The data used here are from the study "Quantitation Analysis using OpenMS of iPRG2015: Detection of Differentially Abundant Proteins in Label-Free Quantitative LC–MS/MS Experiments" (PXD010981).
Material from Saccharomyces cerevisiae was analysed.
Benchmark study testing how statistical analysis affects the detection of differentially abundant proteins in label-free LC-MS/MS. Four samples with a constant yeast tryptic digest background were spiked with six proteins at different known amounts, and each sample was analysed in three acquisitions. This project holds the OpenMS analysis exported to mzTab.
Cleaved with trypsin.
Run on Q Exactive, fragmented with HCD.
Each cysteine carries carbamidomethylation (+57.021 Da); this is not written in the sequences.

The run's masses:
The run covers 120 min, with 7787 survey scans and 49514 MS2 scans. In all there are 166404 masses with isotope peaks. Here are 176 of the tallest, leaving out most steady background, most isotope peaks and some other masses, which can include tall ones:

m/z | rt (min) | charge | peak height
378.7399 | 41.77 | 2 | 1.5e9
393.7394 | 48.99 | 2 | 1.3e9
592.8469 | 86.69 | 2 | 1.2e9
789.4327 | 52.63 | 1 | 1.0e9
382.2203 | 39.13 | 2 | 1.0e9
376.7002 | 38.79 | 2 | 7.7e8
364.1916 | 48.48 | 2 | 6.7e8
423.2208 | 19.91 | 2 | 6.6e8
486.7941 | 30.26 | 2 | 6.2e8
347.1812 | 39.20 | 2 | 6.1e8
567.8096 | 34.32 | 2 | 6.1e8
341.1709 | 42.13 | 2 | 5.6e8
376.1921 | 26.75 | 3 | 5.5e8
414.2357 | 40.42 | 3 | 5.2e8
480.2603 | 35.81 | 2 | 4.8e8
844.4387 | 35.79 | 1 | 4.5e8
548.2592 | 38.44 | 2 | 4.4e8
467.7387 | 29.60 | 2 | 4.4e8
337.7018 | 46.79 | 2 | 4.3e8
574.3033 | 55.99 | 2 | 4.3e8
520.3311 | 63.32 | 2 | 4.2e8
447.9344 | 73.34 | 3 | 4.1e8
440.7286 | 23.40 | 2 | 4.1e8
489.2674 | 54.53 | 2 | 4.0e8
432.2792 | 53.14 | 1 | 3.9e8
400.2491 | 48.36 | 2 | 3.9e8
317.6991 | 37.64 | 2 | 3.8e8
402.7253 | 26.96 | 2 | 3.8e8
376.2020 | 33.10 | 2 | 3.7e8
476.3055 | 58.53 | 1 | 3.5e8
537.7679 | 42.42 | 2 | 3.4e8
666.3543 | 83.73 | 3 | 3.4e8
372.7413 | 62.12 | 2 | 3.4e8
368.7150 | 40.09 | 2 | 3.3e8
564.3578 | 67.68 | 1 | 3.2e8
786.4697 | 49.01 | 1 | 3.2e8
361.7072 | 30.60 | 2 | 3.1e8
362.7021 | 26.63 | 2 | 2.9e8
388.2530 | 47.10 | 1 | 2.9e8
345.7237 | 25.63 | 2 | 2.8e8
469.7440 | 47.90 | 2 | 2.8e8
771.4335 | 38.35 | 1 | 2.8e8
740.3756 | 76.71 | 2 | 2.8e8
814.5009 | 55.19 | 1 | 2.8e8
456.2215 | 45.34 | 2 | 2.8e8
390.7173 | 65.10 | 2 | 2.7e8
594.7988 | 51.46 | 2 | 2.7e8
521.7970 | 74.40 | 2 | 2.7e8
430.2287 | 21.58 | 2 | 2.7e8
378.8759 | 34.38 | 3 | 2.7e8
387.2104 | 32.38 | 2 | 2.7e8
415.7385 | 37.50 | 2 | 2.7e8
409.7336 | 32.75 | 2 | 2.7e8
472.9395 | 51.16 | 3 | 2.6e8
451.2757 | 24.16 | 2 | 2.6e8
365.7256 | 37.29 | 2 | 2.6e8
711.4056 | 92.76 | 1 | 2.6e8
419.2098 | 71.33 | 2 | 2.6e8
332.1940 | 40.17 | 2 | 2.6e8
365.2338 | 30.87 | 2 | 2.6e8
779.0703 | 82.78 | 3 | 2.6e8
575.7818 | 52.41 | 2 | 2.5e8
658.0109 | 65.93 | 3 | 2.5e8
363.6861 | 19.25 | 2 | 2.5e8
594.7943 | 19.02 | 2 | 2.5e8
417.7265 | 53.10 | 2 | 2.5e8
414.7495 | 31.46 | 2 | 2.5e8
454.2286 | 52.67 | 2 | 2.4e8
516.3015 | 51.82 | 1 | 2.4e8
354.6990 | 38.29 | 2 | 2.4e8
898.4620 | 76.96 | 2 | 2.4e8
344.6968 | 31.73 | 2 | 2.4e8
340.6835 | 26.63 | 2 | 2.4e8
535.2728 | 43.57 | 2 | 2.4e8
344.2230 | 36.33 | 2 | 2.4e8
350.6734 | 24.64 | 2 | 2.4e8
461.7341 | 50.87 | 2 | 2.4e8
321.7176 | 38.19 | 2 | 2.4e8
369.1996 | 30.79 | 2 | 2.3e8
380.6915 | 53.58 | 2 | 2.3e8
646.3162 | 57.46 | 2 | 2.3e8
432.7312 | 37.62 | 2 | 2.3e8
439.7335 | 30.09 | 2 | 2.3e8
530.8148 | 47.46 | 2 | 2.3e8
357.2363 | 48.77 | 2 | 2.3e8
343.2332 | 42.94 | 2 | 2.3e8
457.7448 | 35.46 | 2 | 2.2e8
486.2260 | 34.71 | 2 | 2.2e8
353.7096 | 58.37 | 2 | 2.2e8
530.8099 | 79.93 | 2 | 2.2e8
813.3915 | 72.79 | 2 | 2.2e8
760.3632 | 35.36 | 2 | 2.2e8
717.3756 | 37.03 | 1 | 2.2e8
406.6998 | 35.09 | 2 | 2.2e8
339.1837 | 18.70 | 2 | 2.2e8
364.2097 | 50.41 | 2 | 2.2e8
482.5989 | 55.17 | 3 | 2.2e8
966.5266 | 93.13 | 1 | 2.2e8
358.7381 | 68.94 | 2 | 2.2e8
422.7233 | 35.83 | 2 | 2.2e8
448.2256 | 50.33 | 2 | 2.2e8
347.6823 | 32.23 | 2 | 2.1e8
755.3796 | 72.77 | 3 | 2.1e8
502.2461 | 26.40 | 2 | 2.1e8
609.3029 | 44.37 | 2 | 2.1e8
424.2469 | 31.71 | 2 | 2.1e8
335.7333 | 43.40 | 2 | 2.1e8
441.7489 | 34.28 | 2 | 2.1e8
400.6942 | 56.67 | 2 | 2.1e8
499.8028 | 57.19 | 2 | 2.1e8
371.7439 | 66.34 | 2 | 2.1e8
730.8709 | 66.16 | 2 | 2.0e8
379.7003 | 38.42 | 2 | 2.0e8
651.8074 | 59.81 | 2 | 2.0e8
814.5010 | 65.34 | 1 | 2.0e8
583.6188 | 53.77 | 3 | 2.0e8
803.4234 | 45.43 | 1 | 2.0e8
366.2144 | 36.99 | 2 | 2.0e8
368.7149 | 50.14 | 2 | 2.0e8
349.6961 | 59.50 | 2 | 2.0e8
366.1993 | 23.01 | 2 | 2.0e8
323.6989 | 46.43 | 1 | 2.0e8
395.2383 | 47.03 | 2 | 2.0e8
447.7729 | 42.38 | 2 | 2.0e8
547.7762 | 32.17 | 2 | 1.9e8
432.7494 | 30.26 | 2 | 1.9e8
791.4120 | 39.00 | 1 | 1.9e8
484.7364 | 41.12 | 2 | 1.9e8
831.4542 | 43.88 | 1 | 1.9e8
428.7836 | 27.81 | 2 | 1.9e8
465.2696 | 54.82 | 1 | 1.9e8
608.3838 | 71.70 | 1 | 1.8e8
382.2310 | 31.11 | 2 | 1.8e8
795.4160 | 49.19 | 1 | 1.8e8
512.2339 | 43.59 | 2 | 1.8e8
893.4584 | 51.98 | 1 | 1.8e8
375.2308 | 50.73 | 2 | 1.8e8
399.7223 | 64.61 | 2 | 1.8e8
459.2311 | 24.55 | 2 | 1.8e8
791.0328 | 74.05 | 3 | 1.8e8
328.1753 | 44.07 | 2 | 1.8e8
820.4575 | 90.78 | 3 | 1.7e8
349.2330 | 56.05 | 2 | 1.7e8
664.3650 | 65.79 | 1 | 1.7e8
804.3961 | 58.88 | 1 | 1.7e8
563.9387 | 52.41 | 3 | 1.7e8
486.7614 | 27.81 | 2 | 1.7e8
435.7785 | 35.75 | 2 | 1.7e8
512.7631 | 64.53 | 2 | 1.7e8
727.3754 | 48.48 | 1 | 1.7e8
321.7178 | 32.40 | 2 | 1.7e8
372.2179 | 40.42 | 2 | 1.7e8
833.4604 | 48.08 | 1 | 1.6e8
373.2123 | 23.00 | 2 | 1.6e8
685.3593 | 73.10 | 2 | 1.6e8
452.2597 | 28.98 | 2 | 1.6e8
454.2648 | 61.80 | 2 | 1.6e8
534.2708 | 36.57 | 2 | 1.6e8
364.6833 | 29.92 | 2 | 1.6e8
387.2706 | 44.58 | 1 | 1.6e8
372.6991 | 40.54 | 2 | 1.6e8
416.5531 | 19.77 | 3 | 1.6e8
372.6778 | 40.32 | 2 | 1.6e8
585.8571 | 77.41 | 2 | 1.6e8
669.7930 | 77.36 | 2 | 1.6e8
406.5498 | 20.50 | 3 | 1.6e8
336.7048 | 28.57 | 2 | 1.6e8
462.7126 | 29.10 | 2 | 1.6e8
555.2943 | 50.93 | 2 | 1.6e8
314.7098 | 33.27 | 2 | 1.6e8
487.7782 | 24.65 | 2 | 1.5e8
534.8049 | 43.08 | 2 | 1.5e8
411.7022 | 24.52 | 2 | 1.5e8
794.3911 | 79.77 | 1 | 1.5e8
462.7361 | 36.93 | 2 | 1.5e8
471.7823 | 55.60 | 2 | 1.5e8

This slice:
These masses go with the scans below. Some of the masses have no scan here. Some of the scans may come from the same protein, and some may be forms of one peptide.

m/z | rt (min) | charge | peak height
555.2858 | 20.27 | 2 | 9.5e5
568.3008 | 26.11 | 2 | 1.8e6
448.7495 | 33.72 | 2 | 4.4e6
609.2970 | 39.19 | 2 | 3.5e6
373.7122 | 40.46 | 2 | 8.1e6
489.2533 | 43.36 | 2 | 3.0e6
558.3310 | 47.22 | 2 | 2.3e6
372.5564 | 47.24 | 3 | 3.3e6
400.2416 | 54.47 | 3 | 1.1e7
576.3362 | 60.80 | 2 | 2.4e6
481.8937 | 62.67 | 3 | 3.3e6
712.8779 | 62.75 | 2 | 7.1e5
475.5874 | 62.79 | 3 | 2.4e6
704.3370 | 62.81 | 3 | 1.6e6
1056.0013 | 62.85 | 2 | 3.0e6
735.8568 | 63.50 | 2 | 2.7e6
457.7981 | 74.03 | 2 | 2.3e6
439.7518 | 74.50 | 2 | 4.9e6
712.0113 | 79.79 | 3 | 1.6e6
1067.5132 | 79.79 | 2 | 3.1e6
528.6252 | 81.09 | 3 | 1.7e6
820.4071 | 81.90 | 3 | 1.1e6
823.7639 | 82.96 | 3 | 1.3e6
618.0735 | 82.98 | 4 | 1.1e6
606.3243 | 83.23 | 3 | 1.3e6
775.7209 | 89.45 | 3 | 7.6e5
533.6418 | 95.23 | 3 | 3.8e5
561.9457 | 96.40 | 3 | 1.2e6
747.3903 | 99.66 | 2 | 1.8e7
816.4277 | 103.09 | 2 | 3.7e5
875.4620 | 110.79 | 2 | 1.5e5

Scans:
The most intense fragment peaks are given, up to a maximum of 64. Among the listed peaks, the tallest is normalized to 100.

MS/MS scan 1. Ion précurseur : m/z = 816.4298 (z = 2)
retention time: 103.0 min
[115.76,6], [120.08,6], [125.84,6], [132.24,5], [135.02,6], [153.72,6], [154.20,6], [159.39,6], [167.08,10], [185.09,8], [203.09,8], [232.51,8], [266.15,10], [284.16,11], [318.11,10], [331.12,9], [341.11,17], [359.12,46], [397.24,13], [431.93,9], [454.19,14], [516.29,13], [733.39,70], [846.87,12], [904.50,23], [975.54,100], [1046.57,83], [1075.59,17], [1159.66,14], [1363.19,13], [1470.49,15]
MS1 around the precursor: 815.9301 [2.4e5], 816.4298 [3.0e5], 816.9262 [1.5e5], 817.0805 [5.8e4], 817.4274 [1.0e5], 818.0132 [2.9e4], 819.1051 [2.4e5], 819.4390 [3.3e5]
Fragment matches: 516.29 -> y4; 904.50 -> y7; 975.54 -> y8; 1046.57 -> y9; 1159.66 -> y10; 359.12 -> b3; 341.11 -> b3-H2O; 454.19 -> b4-H2O; 331.12 -> a3; 120.08 -> immonium F
Best candidate: EDNLLAAQFLNNLR selected as M+1
How sure: 90%
Source protein: Cytoplasmic export protein 1 (CEX1, Q12453)

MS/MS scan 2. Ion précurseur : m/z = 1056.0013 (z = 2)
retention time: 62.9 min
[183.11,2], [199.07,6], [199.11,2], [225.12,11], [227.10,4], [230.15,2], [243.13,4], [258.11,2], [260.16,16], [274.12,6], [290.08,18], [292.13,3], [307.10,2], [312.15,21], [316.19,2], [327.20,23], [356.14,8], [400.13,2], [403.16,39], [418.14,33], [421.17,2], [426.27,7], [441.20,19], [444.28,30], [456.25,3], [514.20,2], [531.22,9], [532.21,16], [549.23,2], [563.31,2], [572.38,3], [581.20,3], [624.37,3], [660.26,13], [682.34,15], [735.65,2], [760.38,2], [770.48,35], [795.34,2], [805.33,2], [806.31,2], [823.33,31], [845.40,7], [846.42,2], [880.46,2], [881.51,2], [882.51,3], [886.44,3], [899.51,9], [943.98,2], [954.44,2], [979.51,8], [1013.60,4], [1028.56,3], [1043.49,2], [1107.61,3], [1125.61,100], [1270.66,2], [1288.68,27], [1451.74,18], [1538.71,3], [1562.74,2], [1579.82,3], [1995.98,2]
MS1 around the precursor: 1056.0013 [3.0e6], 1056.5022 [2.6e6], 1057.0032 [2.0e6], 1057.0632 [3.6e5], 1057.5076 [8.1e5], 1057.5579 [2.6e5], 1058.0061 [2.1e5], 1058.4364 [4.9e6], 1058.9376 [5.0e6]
Fragment matches: 444.28 -> y4; 572.38 -> y5; 770.48 -> y7; 899.51 -> y8; 1028.56 -> y9; 1125.61 -> y10; 563.31 -> y10^2+; 1288.68 -> y11; 1451.74 -> y12; 243.13 -> b2; 403.16 -> b3; 532.21 -> b4; 660.26 -> b5; 823.33 -> b6; 426.27 -> y4-H2O; 881.51 -> y8-H2O; 1270.66 -> y11-H2O; 225.12 -> b2-H2O; 199.11 -> int. PT; 227.10 -> int. PE; 230.15 -> int. TK; 258.11 -> int. EQ; 274.12 -> int. IC; 290.08 -> int. CE; 292.13 -> int. QY; 327.20 -> int. PTK; 356.14 -> int. PEE; 400.13 -> int. CEQ-H2O; 418.14 -> int. CEQ; 421.17 -> int. EQY; 456.25 -> int. EPTK; 531.22 -> int. ICEQ; 581.20 -> int. CEQY; 624.37 -> int. PTKPTV; 682.34 -> int. PEEPTK
Best candidate: (ac)-SICEQYYPEEPTKPTVK
How sure: 99%
Source protein: 4-aminobutyrate aminotransferase (UGA1, P17649)

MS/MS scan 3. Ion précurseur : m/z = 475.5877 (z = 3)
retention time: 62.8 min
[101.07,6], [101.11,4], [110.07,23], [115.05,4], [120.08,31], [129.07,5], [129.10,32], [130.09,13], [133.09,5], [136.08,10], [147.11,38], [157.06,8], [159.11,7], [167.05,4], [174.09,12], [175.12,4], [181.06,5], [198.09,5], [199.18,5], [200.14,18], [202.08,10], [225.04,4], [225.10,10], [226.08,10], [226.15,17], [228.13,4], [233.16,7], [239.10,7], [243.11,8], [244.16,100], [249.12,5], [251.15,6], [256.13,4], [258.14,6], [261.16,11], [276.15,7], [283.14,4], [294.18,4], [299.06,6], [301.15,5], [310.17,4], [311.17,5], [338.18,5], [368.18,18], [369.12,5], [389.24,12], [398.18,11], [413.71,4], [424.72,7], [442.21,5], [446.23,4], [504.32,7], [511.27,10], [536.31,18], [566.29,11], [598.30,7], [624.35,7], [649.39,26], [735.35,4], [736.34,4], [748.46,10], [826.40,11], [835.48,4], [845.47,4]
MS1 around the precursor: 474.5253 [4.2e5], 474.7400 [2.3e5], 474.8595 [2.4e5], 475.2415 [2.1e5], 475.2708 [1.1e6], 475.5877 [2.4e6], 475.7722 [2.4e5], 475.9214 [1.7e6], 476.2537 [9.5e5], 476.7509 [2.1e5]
Fragment matches: 147.11 -> y1; 244.16 -> y2; 446.23 -> y4; 243.11 -> b2; 129.10 -> y1-H2O; 130.09 -> y1-NH3; 226.15 -> y2-H2O; 225.10 -> b2-H2O; 226.08 -> b2-NH3; 338.18 -> b3-H2O; 598.30 -> b5-H2O; 735.35 -> b6-H2O; 736.34 -> b6-NH3; 368.18 -> b6-H2O^2+; 424.72 -> b7-H2O^2+; 101.07 -> a1; 398.18 -> int. PYH; 511.27 -> int. LPYH; 624.35 -> int. PYHLL; 101.11 -> immonium K; 110.07 -> immonium H; 136.08 -> immonium Y
Best candidate: QNLPYHLLSDPK
How sure: 90%
Source protein: Peroxiredoxin DOT5 (DOT5, P40553)

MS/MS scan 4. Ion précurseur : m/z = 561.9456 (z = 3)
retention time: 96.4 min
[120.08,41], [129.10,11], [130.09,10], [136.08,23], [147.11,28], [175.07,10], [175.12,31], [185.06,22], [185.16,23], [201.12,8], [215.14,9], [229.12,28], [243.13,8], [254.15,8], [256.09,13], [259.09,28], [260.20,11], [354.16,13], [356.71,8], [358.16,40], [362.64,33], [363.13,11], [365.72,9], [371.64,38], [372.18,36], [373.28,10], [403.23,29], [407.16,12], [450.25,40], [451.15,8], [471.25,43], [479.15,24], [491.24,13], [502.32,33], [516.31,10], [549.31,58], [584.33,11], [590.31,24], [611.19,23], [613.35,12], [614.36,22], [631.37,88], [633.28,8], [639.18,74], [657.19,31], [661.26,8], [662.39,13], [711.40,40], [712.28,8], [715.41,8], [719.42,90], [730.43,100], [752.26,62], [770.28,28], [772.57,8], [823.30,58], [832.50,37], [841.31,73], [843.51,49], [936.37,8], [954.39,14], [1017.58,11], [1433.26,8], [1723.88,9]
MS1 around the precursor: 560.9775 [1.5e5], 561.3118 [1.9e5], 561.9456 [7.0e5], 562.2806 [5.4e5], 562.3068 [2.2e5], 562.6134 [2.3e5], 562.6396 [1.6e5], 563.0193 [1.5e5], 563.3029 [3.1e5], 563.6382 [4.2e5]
Fragment matches: 147.11 -> y1; 260.20 -> y2; 373.28 -> y3; 502.32 -> y4; 631.37 -> y5; 730.43 -> y6; 365.72 -> y6^2+; 843.51 -> y7; 657.19 -> b5; 770.28 -> b6; 841.31 -> b7; 954.39 -> b8; 129.10 -> y1-H2O; 130.09 -> y1-NH3; 613.35 -> y5-H2O; 479.15 -> b4-H2O; 639.18 -> b5-H2O; 752.26 -> b6-H2O; 823.30 -> b7-H2O; 936.37 -> b8-H2O; 201.12 -> int. VE-CO; 215.14 -> int. EL-CO; 229.12 -> int. VE; 243.13 -> int. EL; 259.09 -> int. EE; 354.16 -> int. EEL-H2O; 358.16 -> int. VEE; 372.18 -> int. EEL; 471.25 -> int. IVEE
Best candidate: EDDHCLAIVEELIK
How sure: 99%
Source protein: 4-aminobutyrate aminotransferase (UGA1, P17649)

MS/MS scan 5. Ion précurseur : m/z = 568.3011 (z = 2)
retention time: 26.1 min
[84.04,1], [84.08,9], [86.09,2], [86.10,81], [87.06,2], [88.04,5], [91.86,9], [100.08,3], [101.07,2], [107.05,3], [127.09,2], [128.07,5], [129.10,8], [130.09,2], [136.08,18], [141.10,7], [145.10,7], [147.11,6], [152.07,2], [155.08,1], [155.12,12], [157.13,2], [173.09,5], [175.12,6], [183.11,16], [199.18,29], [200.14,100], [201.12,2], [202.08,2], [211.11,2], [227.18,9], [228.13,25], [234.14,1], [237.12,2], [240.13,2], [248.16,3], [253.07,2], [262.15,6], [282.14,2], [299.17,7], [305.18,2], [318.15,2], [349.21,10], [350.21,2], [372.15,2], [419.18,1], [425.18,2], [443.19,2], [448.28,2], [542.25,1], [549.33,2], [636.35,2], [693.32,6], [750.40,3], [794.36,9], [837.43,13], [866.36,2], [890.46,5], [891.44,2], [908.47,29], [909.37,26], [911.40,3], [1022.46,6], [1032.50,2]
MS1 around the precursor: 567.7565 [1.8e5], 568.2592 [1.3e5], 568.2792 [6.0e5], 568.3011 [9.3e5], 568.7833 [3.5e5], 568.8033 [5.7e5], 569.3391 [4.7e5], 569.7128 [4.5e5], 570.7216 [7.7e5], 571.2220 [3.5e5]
Fragment matches: 147.11 -> y1; 248.16 -> y2; 349.21 -> y3; 448.28 -> y4; 549.33 -> y5; 636.35 -> y6; 750.40 -> y7; 837.43 -> y8; 908.47 -> y9; 228.13 -> b2; 299.17 -> b3; 129.10 -> y1-H2O; 130.09 -> y1-NH3; 890.46 -> y9-H2O; 891.44 -> y9-NH3; 211.11 -> b2-NH3; 282.14 -> b3-NH3; 87.06 -> a1; 200.14 -> a2; 183.11 -> int. TV-H2O; 201.12 -> int. TV; 202.08 -> int. SN; 84.08 -> immonium K-NH3; 86.10 -> immonium L/I
Best candidate: NIASNSTVTTK
How sure: 99%
Source protein: Cytoplasmic export protein 1 (CEX1, Q12453)

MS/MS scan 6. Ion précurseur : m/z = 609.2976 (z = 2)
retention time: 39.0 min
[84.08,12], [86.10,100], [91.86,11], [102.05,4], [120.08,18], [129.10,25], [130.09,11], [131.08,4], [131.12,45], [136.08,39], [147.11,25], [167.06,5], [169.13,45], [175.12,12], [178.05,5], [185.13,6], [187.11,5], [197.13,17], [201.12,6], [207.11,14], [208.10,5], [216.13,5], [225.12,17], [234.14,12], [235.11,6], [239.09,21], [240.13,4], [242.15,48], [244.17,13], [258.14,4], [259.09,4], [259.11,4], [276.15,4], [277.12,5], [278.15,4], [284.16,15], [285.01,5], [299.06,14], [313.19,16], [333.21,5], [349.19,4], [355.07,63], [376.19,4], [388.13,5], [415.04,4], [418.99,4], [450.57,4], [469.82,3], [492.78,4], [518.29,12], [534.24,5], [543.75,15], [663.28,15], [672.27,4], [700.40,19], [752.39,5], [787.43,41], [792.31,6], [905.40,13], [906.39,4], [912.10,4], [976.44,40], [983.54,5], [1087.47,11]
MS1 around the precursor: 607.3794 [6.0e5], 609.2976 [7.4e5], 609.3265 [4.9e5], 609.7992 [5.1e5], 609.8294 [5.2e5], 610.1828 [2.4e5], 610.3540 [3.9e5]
Fragment matches: 147.11 -> y1; 276.15 -> y2; 534.24 -> y4; 663.28 -> y5; 792.31 -> y6; 905.40 -> y7; 976.44 -> y8; 242.15 -> b2; 313.19 -> b3; 129.10 -> y1-H2O; 130.09 -> y1-NH3; 258.14 -> y2-H2O; 1087.47 -> y9-NH3; 543.75 -> y9-H2O^2+; 225.12 -> b2-NH3; 388.13 -> int. EEE; 84.08 -> immonium K-NH3; 86.10 -> immonium L/I; 102.05 -> immonium E
Best candidate: LQALEEEEEK
How sure: 99%
Source protein: Nucleolar GTP-binding protein 1 (NOG1, Q02892)

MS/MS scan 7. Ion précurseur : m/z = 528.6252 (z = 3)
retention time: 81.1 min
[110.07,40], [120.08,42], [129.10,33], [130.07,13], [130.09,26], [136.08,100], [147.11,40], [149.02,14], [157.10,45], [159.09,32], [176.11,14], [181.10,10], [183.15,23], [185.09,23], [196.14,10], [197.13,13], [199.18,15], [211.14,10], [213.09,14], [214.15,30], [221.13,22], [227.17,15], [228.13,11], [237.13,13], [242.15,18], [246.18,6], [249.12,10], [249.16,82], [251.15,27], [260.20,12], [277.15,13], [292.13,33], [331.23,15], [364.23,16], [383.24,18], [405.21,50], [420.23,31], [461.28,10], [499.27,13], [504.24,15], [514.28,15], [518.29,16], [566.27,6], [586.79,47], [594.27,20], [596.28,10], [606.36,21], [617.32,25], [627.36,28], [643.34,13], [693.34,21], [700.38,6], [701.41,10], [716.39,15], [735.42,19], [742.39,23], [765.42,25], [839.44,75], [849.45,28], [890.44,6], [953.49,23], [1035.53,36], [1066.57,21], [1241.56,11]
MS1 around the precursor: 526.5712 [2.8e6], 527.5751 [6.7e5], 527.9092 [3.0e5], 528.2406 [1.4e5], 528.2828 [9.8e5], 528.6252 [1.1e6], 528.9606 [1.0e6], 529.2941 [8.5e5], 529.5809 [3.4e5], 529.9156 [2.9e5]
Fragment matches: 147.11 -> y1; 246.18 -> y2; 383.24 -> y3; 514.28 -> y4; 627.36 -> y5; 742.39 -> y6; 839.44 -> y7; 420.23 -> y7^2+; 953.49 -> y8; 1066.57 -> y9; 277.15 -> b2; 405.21 -> b3; 518.29 -> b4; 129.10 -> y1-H2O; 130.09 -> y1-NH3; 249.16 -> a2; 185.09 -> int. PD-CO; 199.18 -> int. II-CO; 213.09 -> int. PD; 214.15 -> int. QI-CO; 227.17 -> int. II; 228.13 -> int. IN; 237.13 -> int. HV; 242.15 -> int. QI; 292.13 -> int. YQ; 594.27 -> int. PDLMH; 693.34 -> int. PDLMHV; 110.07 -> immonium H; 136.08 -> immonium Y
Best candidate: LYQIINPDLMHVK
How sure: 99%
Source protein: Nucleolar complex protein 4 (NOC4, Q06512)

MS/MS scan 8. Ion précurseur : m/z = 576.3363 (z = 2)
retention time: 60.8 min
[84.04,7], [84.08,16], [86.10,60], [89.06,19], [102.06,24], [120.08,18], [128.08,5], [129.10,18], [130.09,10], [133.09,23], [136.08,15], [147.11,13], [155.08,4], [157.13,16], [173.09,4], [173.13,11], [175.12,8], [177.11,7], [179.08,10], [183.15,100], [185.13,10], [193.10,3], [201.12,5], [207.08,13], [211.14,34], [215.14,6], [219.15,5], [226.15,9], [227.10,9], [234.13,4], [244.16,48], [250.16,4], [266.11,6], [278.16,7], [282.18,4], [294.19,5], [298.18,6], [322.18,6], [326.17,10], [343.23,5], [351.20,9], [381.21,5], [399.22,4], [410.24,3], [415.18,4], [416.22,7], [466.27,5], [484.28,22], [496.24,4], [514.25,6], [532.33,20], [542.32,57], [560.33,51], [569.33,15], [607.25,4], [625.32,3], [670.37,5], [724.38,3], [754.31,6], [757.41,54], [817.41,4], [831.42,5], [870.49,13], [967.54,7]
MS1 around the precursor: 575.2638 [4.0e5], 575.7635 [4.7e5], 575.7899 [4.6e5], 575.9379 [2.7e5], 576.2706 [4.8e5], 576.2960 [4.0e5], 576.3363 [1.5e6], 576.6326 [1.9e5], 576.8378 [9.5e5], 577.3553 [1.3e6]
Fragment matches: 147.11 -> y1; 244.16 -> y2; 343.23 -> y3; 569.33 -> y5; 670.37 -> y6; 757.41 -> y7; 870.49 -> y8; 967.54 -> y9; 484.28 -> y9^2+; 185.13 -> b2; 282.18 -> b3; 129.10 -> y1-H2O; 130.09 -> y1-NH3; 226.15 -> y2-H2O; 157.13 -> a2; 298.18 -> int. PIS; 326.17 -> int. PEV; 399.22 -> int. PIST; 415.18 -> int. STPE; 625.32 -> int. PISTPE; 84.04 -> immonium E-H2O; 84.08 -> immonium K-NH3; 86.10 -> immonium L/I; 102.06 -> immonium E
Best candidate: LAPISTPEVPK
How sure: 99%
Source protein: Peroxiredoxin DOT5 (DOT5, P40553)

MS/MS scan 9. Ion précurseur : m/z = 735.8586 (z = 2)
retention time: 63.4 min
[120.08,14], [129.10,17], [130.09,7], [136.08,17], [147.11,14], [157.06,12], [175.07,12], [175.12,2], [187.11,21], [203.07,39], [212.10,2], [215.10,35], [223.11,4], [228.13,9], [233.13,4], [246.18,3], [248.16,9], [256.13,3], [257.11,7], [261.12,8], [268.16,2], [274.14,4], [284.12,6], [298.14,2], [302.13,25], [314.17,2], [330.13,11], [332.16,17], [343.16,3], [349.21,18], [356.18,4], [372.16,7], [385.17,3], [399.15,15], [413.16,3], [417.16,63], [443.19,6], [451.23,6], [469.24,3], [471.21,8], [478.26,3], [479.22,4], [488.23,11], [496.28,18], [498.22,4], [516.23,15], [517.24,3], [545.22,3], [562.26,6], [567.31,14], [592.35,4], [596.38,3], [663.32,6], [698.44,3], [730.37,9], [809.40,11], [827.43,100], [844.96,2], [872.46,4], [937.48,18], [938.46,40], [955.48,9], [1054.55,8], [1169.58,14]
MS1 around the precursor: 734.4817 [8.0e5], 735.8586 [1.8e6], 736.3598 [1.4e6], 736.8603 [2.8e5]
Fragment matches: 147.11 -> y1; 248.16 -> y2; 349.21 -> y3; 496.28 -> y4; 567.31 -> y5; 730.37 -> y6; 827.43 -> y7; 955.48 -> y8; 1054.55 -> y9; 1169.58 -> y10; 203.07 -> b2; 302.13 -> b3; 417.16 -> b4; 516.23 -> b5; 129.10 -> y1-H2O; 130.09 -> y1-NH3; 478.26 -> y4-H2O; 937.48 -> y8-H2O; 938.46 -> y8-NH3; 469.24 -> y8-H2O^2+; 284.12 -> b3-H2O; 399.15 -> b4-H2O; 498.22 -> b5-H2O; 175.07 -> a2; 274.14 -> a3; 488.23 -> a5; 187.11 -> int. DV-CO; 215.10 -> int. DV; 228.13 -> int. VQ; 233.13 -> int. PY-CO; 261.12 -> int. PY; 314.17 -> int. VDV; 330.13 -> int. DVD; 332.16 -> int. PYA; 343.16 -> int. DVQ; 120.08 -> immonium F; 136.08 -> immonium Y
Best candidate: SDVDVQPYAFTTK
How sure: 99%
Source protein: Nucleolar GTP-binding protein 1 (NOG1, Q02892)

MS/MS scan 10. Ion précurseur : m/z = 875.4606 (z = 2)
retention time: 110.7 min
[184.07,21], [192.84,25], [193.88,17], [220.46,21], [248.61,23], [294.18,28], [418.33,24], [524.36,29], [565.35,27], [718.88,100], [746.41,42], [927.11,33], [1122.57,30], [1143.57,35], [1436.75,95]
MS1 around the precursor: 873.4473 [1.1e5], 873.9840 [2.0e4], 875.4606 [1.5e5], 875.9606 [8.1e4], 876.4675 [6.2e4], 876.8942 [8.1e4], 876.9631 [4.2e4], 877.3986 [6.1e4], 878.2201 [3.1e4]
Fragment matches: 746.41 -> y6; 1143.57 -> y9; 1436.75 -> y12; 718.88 -> y12^2+; 294.18 -> int. PPV
Best candidate: (ac)-SALPPVYSFPPLYTR
How sure: 60%
Could also be: other (prob. 40%)
Source protein: Vacuolar protein-sorting-associated protein 25 (VPS25, P47142), if the peptide is right

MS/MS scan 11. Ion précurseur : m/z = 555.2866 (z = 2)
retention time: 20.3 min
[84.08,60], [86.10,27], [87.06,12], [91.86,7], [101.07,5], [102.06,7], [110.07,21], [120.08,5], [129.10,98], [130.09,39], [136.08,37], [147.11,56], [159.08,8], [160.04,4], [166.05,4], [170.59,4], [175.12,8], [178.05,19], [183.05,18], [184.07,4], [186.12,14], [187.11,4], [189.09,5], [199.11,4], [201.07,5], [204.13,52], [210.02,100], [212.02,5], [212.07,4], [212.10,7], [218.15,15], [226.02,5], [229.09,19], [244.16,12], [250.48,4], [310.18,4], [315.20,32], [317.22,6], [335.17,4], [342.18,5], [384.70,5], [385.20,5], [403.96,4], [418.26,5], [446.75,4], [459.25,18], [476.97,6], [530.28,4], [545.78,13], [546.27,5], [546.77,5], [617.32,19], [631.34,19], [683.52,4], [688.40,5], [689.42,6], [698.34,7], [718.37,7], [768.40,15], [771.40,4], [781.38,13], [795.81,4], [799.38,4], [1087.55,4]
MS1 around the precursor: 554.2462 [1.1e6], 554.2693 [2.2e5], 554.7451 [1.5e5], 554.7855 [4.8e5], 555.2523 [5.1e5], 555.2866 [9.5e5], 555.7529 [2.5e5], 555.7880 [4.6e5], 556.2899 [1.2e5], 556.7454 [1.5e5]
Fragment matches: 147.11 -> y1; 204.13 -> y2; 317.22 -> y3; 631.34 -> y6; 768.40 -> y7; 384.70 -> y7^2+; 229.09 -> b2; 342.18 -> b3; 129.10 -> y1-H2O; 130.09 -> y1-NH3; 186.12 -> y2-H2O; 187.11 -> y2-NH3; 212.07 -> b2-NH3; 87.06 -> a1; 546.77 -> precursor-NH3^2+; 84.08 -> immonium K-NH3; 86.10 -> immonium L/I; 101.07 -> immonium Q; 102.06 -> immonium E; 110.07 -> immonium H; 385.20 -> y7^2+ iso1
Best candidate: NNLHGQELGK
How sure: 90%
Source protein: Transcription initiation factor IIF subunit beta (TFG2, P41896)

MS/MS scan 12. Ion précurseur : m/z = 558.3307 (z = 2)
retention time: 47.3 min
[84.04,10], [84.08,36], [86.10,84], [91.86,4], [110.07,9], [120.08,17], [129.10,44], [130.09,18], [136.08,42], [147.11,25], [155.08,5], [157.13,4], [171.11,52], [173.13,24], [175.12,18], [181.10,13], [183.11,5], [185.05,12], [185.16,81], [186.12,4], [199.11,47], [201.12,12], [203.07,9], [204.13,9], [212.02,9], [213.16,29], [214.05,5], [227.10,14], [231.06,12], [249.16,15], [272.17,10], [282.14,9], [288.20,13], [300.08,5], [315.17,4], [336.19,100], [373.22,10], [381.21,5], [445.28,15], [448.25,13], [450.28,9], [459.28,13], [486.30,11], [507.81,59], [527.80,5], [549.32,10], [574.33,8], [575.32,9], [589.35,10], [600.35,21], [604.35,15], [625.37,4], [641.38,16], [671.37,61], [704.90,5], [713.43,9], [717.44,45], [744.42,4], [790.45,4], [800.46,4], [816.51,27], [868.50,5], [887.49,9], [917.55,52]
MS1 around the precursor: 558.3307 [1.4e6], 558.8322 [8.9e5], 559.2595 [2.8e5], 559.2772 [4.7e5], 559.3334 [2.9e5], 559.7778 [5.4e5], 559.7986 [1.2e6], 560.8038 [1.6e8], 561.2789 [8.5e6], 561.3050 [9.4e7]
Fragment matches: 147.11 -> y1; 448.25 -> y4; 604.35 -> y5; 717.44 -> y6; 816.51 -> y7; 917.55 -> y8; 459.28 -> y8^2+; 507.81 -> y9^2+; 199.11 -> b2; 129.10 -> y1-H2O; 130.09 -> y1-NH3; 450.28 -> y8-H2O^2+; 181.10 -> b2-H2O; 282.14 -> b3-H2O; 381.21 -> b4-H2O; 171.11 -> a2; 549.32 -> precursor-H2O^2+; 155.08 -> int. PG; 173.13 -> int. TV-CO; 183.11 -> int. TV-H2O; 185.16 -> int. VI-CO; 201.12 -> int. TV; 213.16 -> int. VI; 84.08 -> immonium K-NH3; 86.10 -> immonium L/I; 120.08 -> immonium F
Best candidate: TPTVIRPGFK
How sure: 98%
Source protein: Nucleolar GTP-binding protein 1 (NOG1, Q02892)

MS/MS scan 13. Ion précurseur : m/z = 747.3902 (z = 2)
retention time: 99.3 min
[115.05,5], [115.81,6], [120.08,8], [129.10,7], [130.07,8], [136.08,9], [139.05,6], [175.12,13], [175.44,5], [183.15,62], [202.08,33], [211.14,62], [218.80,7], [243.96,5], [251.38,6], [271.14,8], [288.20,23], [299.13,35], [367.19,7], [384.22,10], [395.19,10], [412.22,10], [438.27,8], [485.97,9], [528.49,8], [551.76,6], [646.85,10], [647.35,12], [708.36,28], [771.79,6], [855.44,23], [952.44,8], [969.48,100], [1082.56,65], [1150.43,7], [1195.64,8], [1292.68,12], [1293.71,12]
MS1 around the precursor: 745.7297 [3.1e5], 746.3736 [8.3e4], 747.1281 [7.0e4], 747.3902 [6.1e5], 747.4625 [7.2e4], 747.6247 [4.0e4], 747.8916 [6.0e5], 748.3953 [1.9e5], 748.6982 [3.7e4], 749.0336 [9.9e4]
Fragment matches: 175.12 -> y1; 288.20 -> y2; 708.36 -> y5; 855.44 -> y6; 969.48 -> y7; 1082.56 -> y8; 1195.64 -> y9; 1292.68 -> y10; 646.85 -> y10^2+; 202.08 -> b2; 299.13 -> b3; 412.22 -> b4; 952.44 -> y7-NH3; 395.19 -> b4-NH3; 271.14 -> a3; 384.22 -> a4; 183.15 -> int. PL-CO; 211.14 -> int. PL; 438.27 -> int. NPLI; 120.08 -> immonium F; 136.08 -> immonium Y; 647.35 -> y10^2+ iso1
Best candidate: SNPLINFYQELR
How sure: 99%
Source protein: Cytoplasmic export protein 1 (CEX1, Q12453)

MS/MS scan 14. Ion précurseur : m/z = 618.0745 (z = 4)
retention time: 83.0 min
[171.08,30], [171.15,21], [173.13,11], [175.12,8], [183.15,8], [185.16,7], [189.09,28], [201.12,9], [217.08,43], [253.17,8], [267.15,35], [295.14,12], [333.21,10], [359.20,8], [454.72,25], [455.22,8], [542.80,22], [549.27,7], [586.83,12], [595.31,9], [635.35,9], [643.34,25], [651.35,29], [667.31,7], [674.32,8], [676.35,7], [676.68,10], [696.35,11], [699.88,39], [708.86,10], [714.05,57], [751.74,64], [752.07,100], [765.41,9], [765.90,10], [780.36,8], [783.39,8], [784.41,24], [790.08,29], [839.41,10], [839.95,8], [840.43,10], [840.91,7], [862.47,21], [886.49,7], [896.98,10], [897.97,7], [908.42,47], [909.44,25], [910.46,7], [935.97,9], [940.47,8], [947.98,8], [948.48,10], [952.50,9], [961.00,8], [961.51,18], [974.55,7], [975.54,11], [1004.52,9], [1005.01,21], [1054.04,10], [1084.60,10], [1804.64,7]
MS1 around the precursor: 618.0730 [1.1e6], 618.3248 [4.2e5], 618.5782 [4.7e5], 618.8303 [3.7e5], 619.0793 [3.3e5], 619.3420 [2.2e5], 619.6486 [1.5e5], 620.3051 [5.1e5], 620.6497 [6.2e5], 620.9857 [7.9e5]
Fragment matches: 333.21 -> y3; 586.83 -> y10^2+; 651.35 -> y11^2+; 708.86 -> y12^2+; 765.41 -> y13^2+; 935.97 -> y16^2+; 676.35 -> y17^3+; 714.05 -> y18^3+; 751.74 -> y19^3+; 790.08 -> y20^3+; 217.08 -> b2; 940.47 -> b8; 947.98 -> b16^2+; 1004.52 -> b17^2+; 1005.01 -> y17-H2O^2+; 189.09 -> a2; 752.07 -> y19^3+ iso1; 948.48 -> b16^2+ iso1
Best candidate: TDIIRPEDLDEERAQLLESVK
How sure: 99%
Source protein: Nucleolar GTP-binding protein 1 (NOG1, Q02892)

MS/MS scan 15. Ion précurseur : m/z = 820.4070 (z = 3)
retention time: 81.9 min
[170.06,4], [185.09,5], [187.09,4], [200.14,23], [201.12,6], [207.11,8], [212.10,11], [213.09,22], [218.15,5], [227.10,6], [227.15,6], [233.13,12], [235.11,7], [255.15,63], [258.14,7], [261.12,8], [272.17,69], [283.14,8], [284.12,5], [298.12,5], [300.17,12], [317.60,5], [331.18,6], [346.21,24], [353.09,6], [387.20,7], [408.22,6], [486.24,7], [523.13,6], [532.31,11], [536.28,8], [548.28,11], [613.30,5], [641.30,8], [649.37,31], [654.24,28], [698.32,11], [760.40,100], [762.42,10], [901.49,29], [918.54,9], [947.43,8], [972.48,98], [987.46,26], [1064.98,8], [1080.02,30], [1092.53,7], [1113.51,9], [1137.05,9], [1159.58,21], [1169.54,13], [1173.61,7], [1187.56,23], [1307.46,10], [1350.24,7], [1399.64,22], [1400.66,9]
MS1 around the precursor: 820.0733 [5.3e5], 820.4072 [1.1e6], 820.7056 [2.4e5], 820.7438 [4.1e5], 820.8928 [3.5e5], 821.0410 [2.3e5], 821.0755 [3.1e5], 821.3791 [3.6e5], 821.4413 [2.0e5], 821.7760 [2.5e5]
Fragment matches: 346.21 -> y3; 532.31 -> y5; 760.40 -> y7; 972.48 -> y9; 1080.02 -> y20^2+; 300.17 -> b2; 387.20 -> b3; 1092.53 -> b20^2+; 258.14 -> y2-NH3; 272.17 -> a2; 486.24 -> int. PMSVA
Best candidate: WLSTDLRDGNQSLPDPMSVAQK selected as M+1
How sure: 90%
Source protein: 2-isopropylmalate synthase 2, mitochondrial (LEU9, Q12166)

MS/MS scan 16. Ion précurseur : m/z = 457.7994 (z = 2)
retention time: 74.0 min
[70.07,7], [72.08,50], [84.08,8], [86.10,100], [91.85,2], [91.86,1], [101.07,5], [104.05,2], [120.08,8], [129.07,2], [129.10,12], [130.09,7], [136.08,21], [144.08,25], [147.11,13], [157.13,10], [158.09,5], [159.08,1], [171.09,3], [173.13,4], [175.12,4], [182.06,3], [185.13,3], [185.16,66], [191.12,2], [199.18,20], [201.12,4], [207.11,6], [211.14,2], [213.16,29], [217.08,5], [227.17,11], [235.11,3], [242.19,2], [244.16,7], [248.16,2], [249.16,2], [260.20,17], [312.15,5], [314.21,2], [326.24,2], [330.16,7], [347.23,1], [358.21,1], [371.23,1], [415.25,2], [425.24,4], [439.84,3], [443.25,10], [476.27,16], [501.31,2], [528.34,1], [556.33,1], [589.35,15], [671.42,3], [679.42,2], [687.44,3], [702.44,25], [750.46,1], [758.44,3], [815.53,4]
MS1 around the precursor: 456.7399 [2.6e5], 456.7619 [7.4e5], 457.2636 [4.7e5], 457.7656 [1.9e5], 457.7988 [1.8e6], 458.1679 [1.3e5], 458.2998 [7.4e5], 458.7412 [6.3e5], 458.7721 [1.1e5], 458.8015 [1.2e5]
Fragment matches: 147.11 -> y1; 260.20 -> y2; 476.27 -> y4; 589.35 -> y5; 702.44 -> y6; 815.53 -> y7; 213.16 -> b2; 326.24 -> b3; 129.10 -> y1-H2O; 130.09 -> y1-NH3; 242.19 -> y2-H2O; 371.23 -> y3-H2O; 185.16 -> a2; 173.13 -> int. IS-CO; 199.18 -> int. LL-CO; 201.12 -> int. IS; 217.08 -> int. SE; 227.17 -> int. LL; 312.15 -> int. ISE-H2O; 314.21 -> int. LIS; 330.16 -> int. ISE; 443.25 -> int. LISE; 72.08 -> immonium V; 84.08 -> immonium K-NH3; 86.10 -> immonium L/I
Best candidate: VLLISEIK
How sure: 99%
Source protein: Nucleolar complex protein 4 (NOC4, Q06512)

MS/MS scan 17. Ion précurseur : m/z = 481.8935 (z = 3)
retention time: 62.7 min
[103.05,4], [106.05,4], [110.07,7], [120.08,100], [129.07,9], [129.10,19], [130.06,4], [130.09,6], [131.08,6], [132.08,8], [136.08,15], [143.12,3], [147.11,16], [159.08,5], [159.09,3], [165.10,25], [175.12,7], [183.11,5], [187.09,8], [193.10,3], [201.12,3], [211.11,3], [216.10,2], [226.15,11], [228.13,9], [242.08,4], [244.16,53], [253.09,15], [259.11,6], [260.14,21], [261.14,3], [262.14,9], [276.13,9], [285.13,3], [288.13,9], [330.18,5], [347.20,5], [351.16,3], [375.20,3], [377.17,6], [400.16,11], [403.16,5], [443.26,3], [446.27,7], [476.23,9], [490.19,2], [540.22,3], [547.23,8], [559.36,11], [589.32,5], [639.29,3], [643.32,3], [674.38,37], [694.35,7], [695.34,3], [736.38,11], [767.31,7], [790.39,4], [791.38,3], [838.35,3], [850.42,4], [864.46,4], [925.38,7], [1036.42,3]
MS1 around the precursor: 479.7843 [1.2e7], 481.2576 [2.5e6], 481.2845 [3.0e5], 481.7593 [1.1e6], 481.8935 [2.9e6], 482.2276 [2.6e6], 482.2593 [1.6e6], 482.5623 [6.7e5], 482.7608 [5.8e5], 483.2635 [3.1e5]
Fragment matches: 147.11 -> y1; 244.16 -> y2; 643.32 -> y5; 790.39 -> y6; 276.13 -> b2; 129.10 -> y1-H2O; 130.09 -> y1-NH3; 226.15 -> y2-H2O; 259.11 -> b2-NH3; 216.10 -> int. SAG; 400.16 -> int. FHD; 547.23 -> int. FFHD; 110.07 -> immonium H; 120.08 -> immonium F; 136.08 -> immonium Y
Best candidate: FQSAGYFFHDPK
How sure: 90%
Source protein: 4-aminobutyrate aminotransferase (UGA1, P17649)

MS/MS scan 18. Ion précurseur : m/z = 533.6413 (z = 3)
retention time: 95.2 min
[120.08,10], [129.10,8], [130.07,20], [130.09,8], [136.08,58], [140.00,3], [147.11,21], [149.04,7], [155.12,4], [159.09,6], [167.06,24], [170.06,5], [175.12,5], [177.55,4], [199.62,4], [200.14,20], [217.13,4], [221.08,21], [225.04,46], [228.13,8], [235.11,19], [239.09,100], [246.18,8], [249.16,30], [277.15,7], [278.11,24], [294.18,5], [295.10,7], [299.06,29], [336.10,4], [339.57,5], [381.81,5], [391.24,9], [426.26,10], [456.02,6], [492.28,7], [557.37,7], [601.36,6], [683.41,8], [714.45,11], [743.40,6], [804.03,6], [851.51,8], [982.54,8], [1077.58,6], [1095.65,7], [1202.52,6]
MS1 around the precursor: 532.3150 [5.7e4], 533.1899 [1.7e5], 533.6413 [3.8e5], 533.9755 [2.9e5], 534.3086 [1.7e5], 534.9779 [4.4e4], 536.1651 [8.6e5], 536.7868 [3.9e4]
Fragment matches: 147.11 -> y1; 246.18 -> y2; 601.36 -> y5; 714.45 -> y6; 851.51 -> y7; 426.26 -> y7^2+; 982.54 -> y8; 277.15 -> b2; 129.10 -> y1-H2O; 130.09 -> y1-NH3; 249.16 -> a2; 136.08 -> immonium Y
Best candidate: IYNILMHINQIVK
How sure: 99%
Source protein: Importin beta-like protein KAP120 (KAP120, Q02932)

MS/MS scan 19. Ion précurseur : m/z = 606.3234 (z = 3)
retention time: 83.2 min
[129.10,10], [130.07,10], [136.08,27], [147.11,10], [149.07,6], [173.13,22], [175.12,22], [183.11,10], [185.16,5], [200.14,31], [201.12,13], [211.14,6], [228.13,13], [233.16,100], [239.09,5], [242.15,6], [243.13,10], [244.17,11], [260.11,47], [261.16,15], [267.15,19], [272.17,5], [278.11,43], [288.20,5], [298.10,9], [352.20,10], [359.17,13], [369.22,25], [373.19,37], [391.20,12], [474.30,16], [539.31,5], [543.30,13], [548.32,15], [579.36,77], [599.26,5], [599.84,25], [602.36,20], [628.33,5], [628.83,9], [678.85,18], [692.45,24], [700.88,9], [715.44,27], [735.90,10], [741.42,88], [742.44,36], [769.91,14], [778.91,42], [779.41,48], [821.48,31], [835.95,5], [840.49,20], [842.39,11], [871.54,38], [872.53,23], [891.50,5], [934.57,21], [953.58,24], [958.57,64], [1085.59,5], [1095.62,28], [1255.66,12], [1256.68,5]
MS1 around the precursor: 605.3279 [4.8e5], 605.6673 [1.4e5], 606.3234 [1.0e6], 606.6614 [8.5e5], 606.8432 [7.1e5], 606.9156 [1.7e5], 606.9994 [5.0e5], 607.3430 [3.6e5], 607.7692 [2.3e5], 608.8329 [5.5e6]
Fragment matches: 175.12 -> y1; 288.20 -> y2; 474.30 -> y4; 602.36 -> y5; 715.44 -> y6; 871.54 -> y8; 958.57 -> y9; 1095.62 -> y10; 548.32 -> y10^2+; 1255.66 -> y11; 628.33 -> y11^2+; 678.85 -> y12^2+; 778.91 -> y14^2+; 261.16 -> b2; 539.31 -> y10-H2O^2+; 769.91 -> y14-H2O^2+; 233.16 -> a2; 779.41 -> y14^2+ iso1
Best candidate: FISLTCHSGVIQSVLR
How sure: 90%
Source protein: Probable phosphoglycerate mutase PMU1 (PMU1, P36069)

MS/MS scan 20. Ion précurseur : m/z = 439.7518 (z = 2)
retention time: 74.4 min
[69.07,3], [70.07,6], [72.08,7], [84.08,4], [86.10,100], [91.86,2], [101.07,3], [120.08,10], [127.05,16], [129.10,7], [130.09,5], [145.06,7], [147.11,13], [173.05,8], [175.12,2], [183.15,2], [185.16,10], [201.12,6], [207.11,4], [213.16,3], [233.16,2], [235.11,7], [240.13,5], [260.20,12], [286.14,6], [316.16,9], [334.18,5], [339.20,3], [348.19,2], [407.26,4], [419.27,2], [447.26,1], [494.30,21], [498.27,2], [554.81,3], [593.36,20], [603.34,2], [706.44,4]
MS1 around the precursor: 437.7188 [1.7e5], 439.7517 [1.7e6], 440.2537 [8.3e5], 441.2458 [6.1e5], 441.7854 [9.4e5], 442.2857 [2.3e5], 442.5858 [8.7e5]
Fragment matches: 147.11 -> y1; 260.20 -> y2; 407.26 -> y3; 494.30 -> y4; 593.36 -> y5; 706.44 -> y6; 173.05 -> b2; 286.14 -> b3; 129.10 -> y1-H2O; 130.09 -> y1-NH3; 145.06 -> a2; 185.16 -> int. IV-CO; 207.11 -> int. SF-CO; 213.16 -> int. IV; 235.11 -> int. SF; 316.16 -> int. VSF-H2O; 334.18 -> int. VSF; 348.19 -> int. SFL; 447.26 -> int. IVSF; 72.08 -> immonium V; 84.08 -> immonium K-NH3; 86.10 -> immonium L/I; 120.08 -> immonium F
Best candidate: GDIVSFLK
How sure: 99%
Source protein: Protein NSG1 (NSG1, P38837)

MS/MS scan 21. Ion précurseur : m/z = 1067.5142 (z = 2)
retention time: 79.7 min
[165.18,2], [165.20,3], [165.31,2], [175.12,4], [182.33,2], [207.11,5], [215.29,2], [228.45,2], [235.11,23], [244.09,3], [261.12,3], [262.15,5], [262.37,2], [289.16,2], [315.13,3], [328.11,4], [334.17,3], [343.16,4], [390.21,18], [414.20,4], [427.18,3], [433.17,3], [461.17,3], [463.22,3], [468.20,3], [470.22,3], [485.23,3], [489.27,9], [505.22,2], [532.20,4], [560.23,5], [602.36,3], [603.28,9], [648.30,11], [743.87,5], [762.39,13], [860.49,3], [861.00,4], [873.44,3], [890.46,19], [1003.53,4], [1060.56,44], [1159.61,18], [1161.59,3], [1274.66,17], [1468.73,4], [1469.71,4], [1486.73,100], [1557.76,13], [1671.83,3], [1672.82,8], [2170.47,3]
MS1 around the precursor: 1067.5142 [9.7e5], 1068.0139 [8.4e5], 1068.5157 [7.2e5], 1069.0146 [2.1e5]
Fragment matches: 175.12 -> y1; 262.15 -> y2; 390.21 -> y3; 489.27 -> y4; 602.36 -> y5; 762.39 -> y6; 890.46 -> y7; 1003.53 -> y8; 1060.56 -> y9; 1159.61 -> y10; 1274.66 -> y11; 1486.73 -> y13; 743.87 -> y13^2+; 1557.76 -> y14; 235.11 -> b2; 334.17 -> b3; 463.22 -> b4; 648.30 -> b6; 1468.73 -> y13-H2O; 1469.71 -> y13-NH3; 560.23 -> b5-NH3; 207.11 -> a2; 244.09 -> int. EN; 315.13 -> int. ENA; 328.11 -> int. PDD; 343.16 -> int. VEN; 414.20 -> int. AVEN; 427.18 -> int. PDDV
Best candidate: YAVENAPDDVGIQCLVQSR
How sure: 99%
Source protein: 2-isopropylmalate synthase 2, mitochondrial (LEU9, Q12166)

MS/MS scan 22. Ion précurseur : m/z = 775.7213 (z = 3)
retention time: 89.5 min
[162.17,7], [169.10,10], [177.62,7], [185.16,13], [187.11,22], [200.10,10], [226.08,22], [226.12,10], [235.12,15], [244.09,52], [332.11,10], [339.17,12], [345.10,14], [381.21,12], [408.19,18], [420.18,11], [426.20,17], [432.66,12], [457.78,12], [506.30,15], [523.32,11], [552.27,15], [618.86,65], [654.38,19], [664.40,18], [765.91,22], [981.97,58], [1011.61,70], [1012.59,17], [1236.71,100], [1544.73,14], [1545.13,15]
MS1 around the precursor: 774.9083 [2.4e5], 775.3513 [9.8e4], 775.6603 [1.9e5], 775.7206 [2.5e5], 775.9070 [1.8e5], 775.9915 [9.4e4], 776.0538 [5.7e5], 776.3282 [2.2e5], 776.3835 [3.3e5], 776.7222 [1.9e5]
Fragment matches: 381.21 -> y3; 664.40 -> y6; 457.78 -> y8^2+; 1011.61 -> y9; 506.30 -> y9^2+; 1236.71 -> y12; 618.86 -> y12^2+; 654.38 -> y13^2+; 244.09 -> b2; 226.08 -> b2-H2O; 339.17 -> b3-H2O; 426.20 -> b4-H2O; 169.10 -> int. AP; 187.11 -> int. SV; 226.12 -> int. APG; 235.12 -> int. PH; 345.10 -> int. DND
Best candidate: ENLSVMDNDAPGAPHLAVLSFK
How sure: 90%
Source protein: 4-aminobutyrate aminotransferase (UGA1, P17649)

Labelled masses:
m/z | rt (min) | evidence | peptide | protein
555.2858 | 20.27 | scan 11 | NNLHGQELGK | TFG2
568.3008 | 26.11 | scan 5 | NIASNSTVTTK | CEX1
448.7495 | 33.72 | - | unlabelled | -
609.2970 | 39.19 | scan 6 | LQALEEEEEK | NOG1
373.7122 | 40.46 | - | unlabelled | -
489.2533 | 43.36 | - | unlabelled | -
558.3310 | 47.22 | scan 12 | TPTVIRPGFK | NOG1
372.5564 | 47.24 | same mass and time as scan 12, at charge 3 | TPTVIRPGFK | NOG1
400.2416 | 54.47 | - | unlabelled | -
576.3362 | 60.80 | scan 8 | LAPISTPEVPK | DOT5
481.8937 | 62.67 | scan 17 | FQSAGYFFHDPK | UGA1
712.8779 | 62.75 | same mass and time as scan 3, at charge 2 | QNLPYHLLSDPK | DOT5
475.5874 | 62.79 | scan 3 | QNLPYHLLSDPK | DOT5
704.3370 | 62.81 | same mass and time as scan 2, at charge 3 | (ac)-SICEQYYPEEPTKPTVK | UGA1
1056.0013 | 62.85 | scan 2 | (ac)-SICEQYYPEEPTKPTVK | UGA1
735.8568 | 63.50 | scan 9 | SDVDVQPYAFTTK | NOG1
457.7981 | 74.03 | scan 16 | VLLISEIK | NOC4
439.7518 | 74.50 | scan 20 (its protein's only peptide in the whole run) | GDIVSFLK | NSG1 (rests on one peptide)
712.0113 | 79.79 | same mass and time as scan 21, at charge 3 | YAVENAPDDVGIQCLVQSR | LEU9
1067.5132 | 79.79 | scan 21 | YAVENAPDDVGIQCLVQSR | LEU9
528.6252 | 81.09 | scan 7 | LYQIINPDLMHVK | NOC4
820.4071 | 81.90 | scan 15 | WLSTDLRDGNQSLPDPMSVAQK selected as M+1 | LEU9
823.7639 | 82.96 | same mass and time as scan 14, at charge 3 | TDIIRPEDLDEERAQLLESVK | NOG1
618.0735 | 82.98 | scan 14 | TDIIRPEDLDEERAQLLESVK | NOG1
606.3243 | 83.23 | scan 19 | FISLTCHSGVIQSVLR | PMU1
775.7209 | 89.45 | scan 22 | ENLSVMDNDAPGAPHLAVLSFK | UGA1
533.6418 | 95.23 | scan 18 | IYNILMHINQIVK | KAP120
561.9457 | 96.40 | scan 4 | EDDHCLAIVEELIK | UGA1
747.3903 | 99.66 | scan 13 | SNPLINFYQELR | CEX1
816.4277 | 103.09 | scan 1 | EDNLLAAQFLNNLR selected as M+1 | CEX1
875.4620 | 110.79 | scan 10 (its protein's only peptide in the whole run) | (ac)-SALPPVYSFPPLYTR (uncertain) | VPS25, if the peptide is right (rests on one peptide)

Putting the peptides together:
- Scans 1, 5 and 13: 3 peptides of Cytoplasmic export protein 1 (CEX1, Q12453). These scans cover residues 241-252, 571-584 and 709-719 of its 761 residues.
- Scans 2, 4, 17 and 22: 4 peptides of 4-aminobutyrate aminotransferase (UGA1, P17649). These scans cover residues 2-18, 165-186, 237-250 and 328-339 of its 471 residues.
- Scans 3 and 8: 2 peptides of Peroxiredoxin DOT5 (DOT5, P40553). These scans cover residues 25-35 and 145-156 of its 215 residues.
- Scans 6, 9, 12 and 14: 4 peptides of Nucleolar GTP-binding protein 1 (NOG1, Q02892). These scans cover residues 29-38, 190-202, 290-310 and 453-462 of its 647 residues.
- Scans 7 and 16: 2 peptides of Nucleolar complex protein 4 (NOC4, Q06512). These scans cover residues 2-9 and 341-353 of its 552 residues.
- Scans 15 and 21: 2 peptides of 2-isopropylmalate synthase 2, mitochondrial (LEU9, Q12166). These scans cover residues 62-83 and 115-133 of its 604 residues.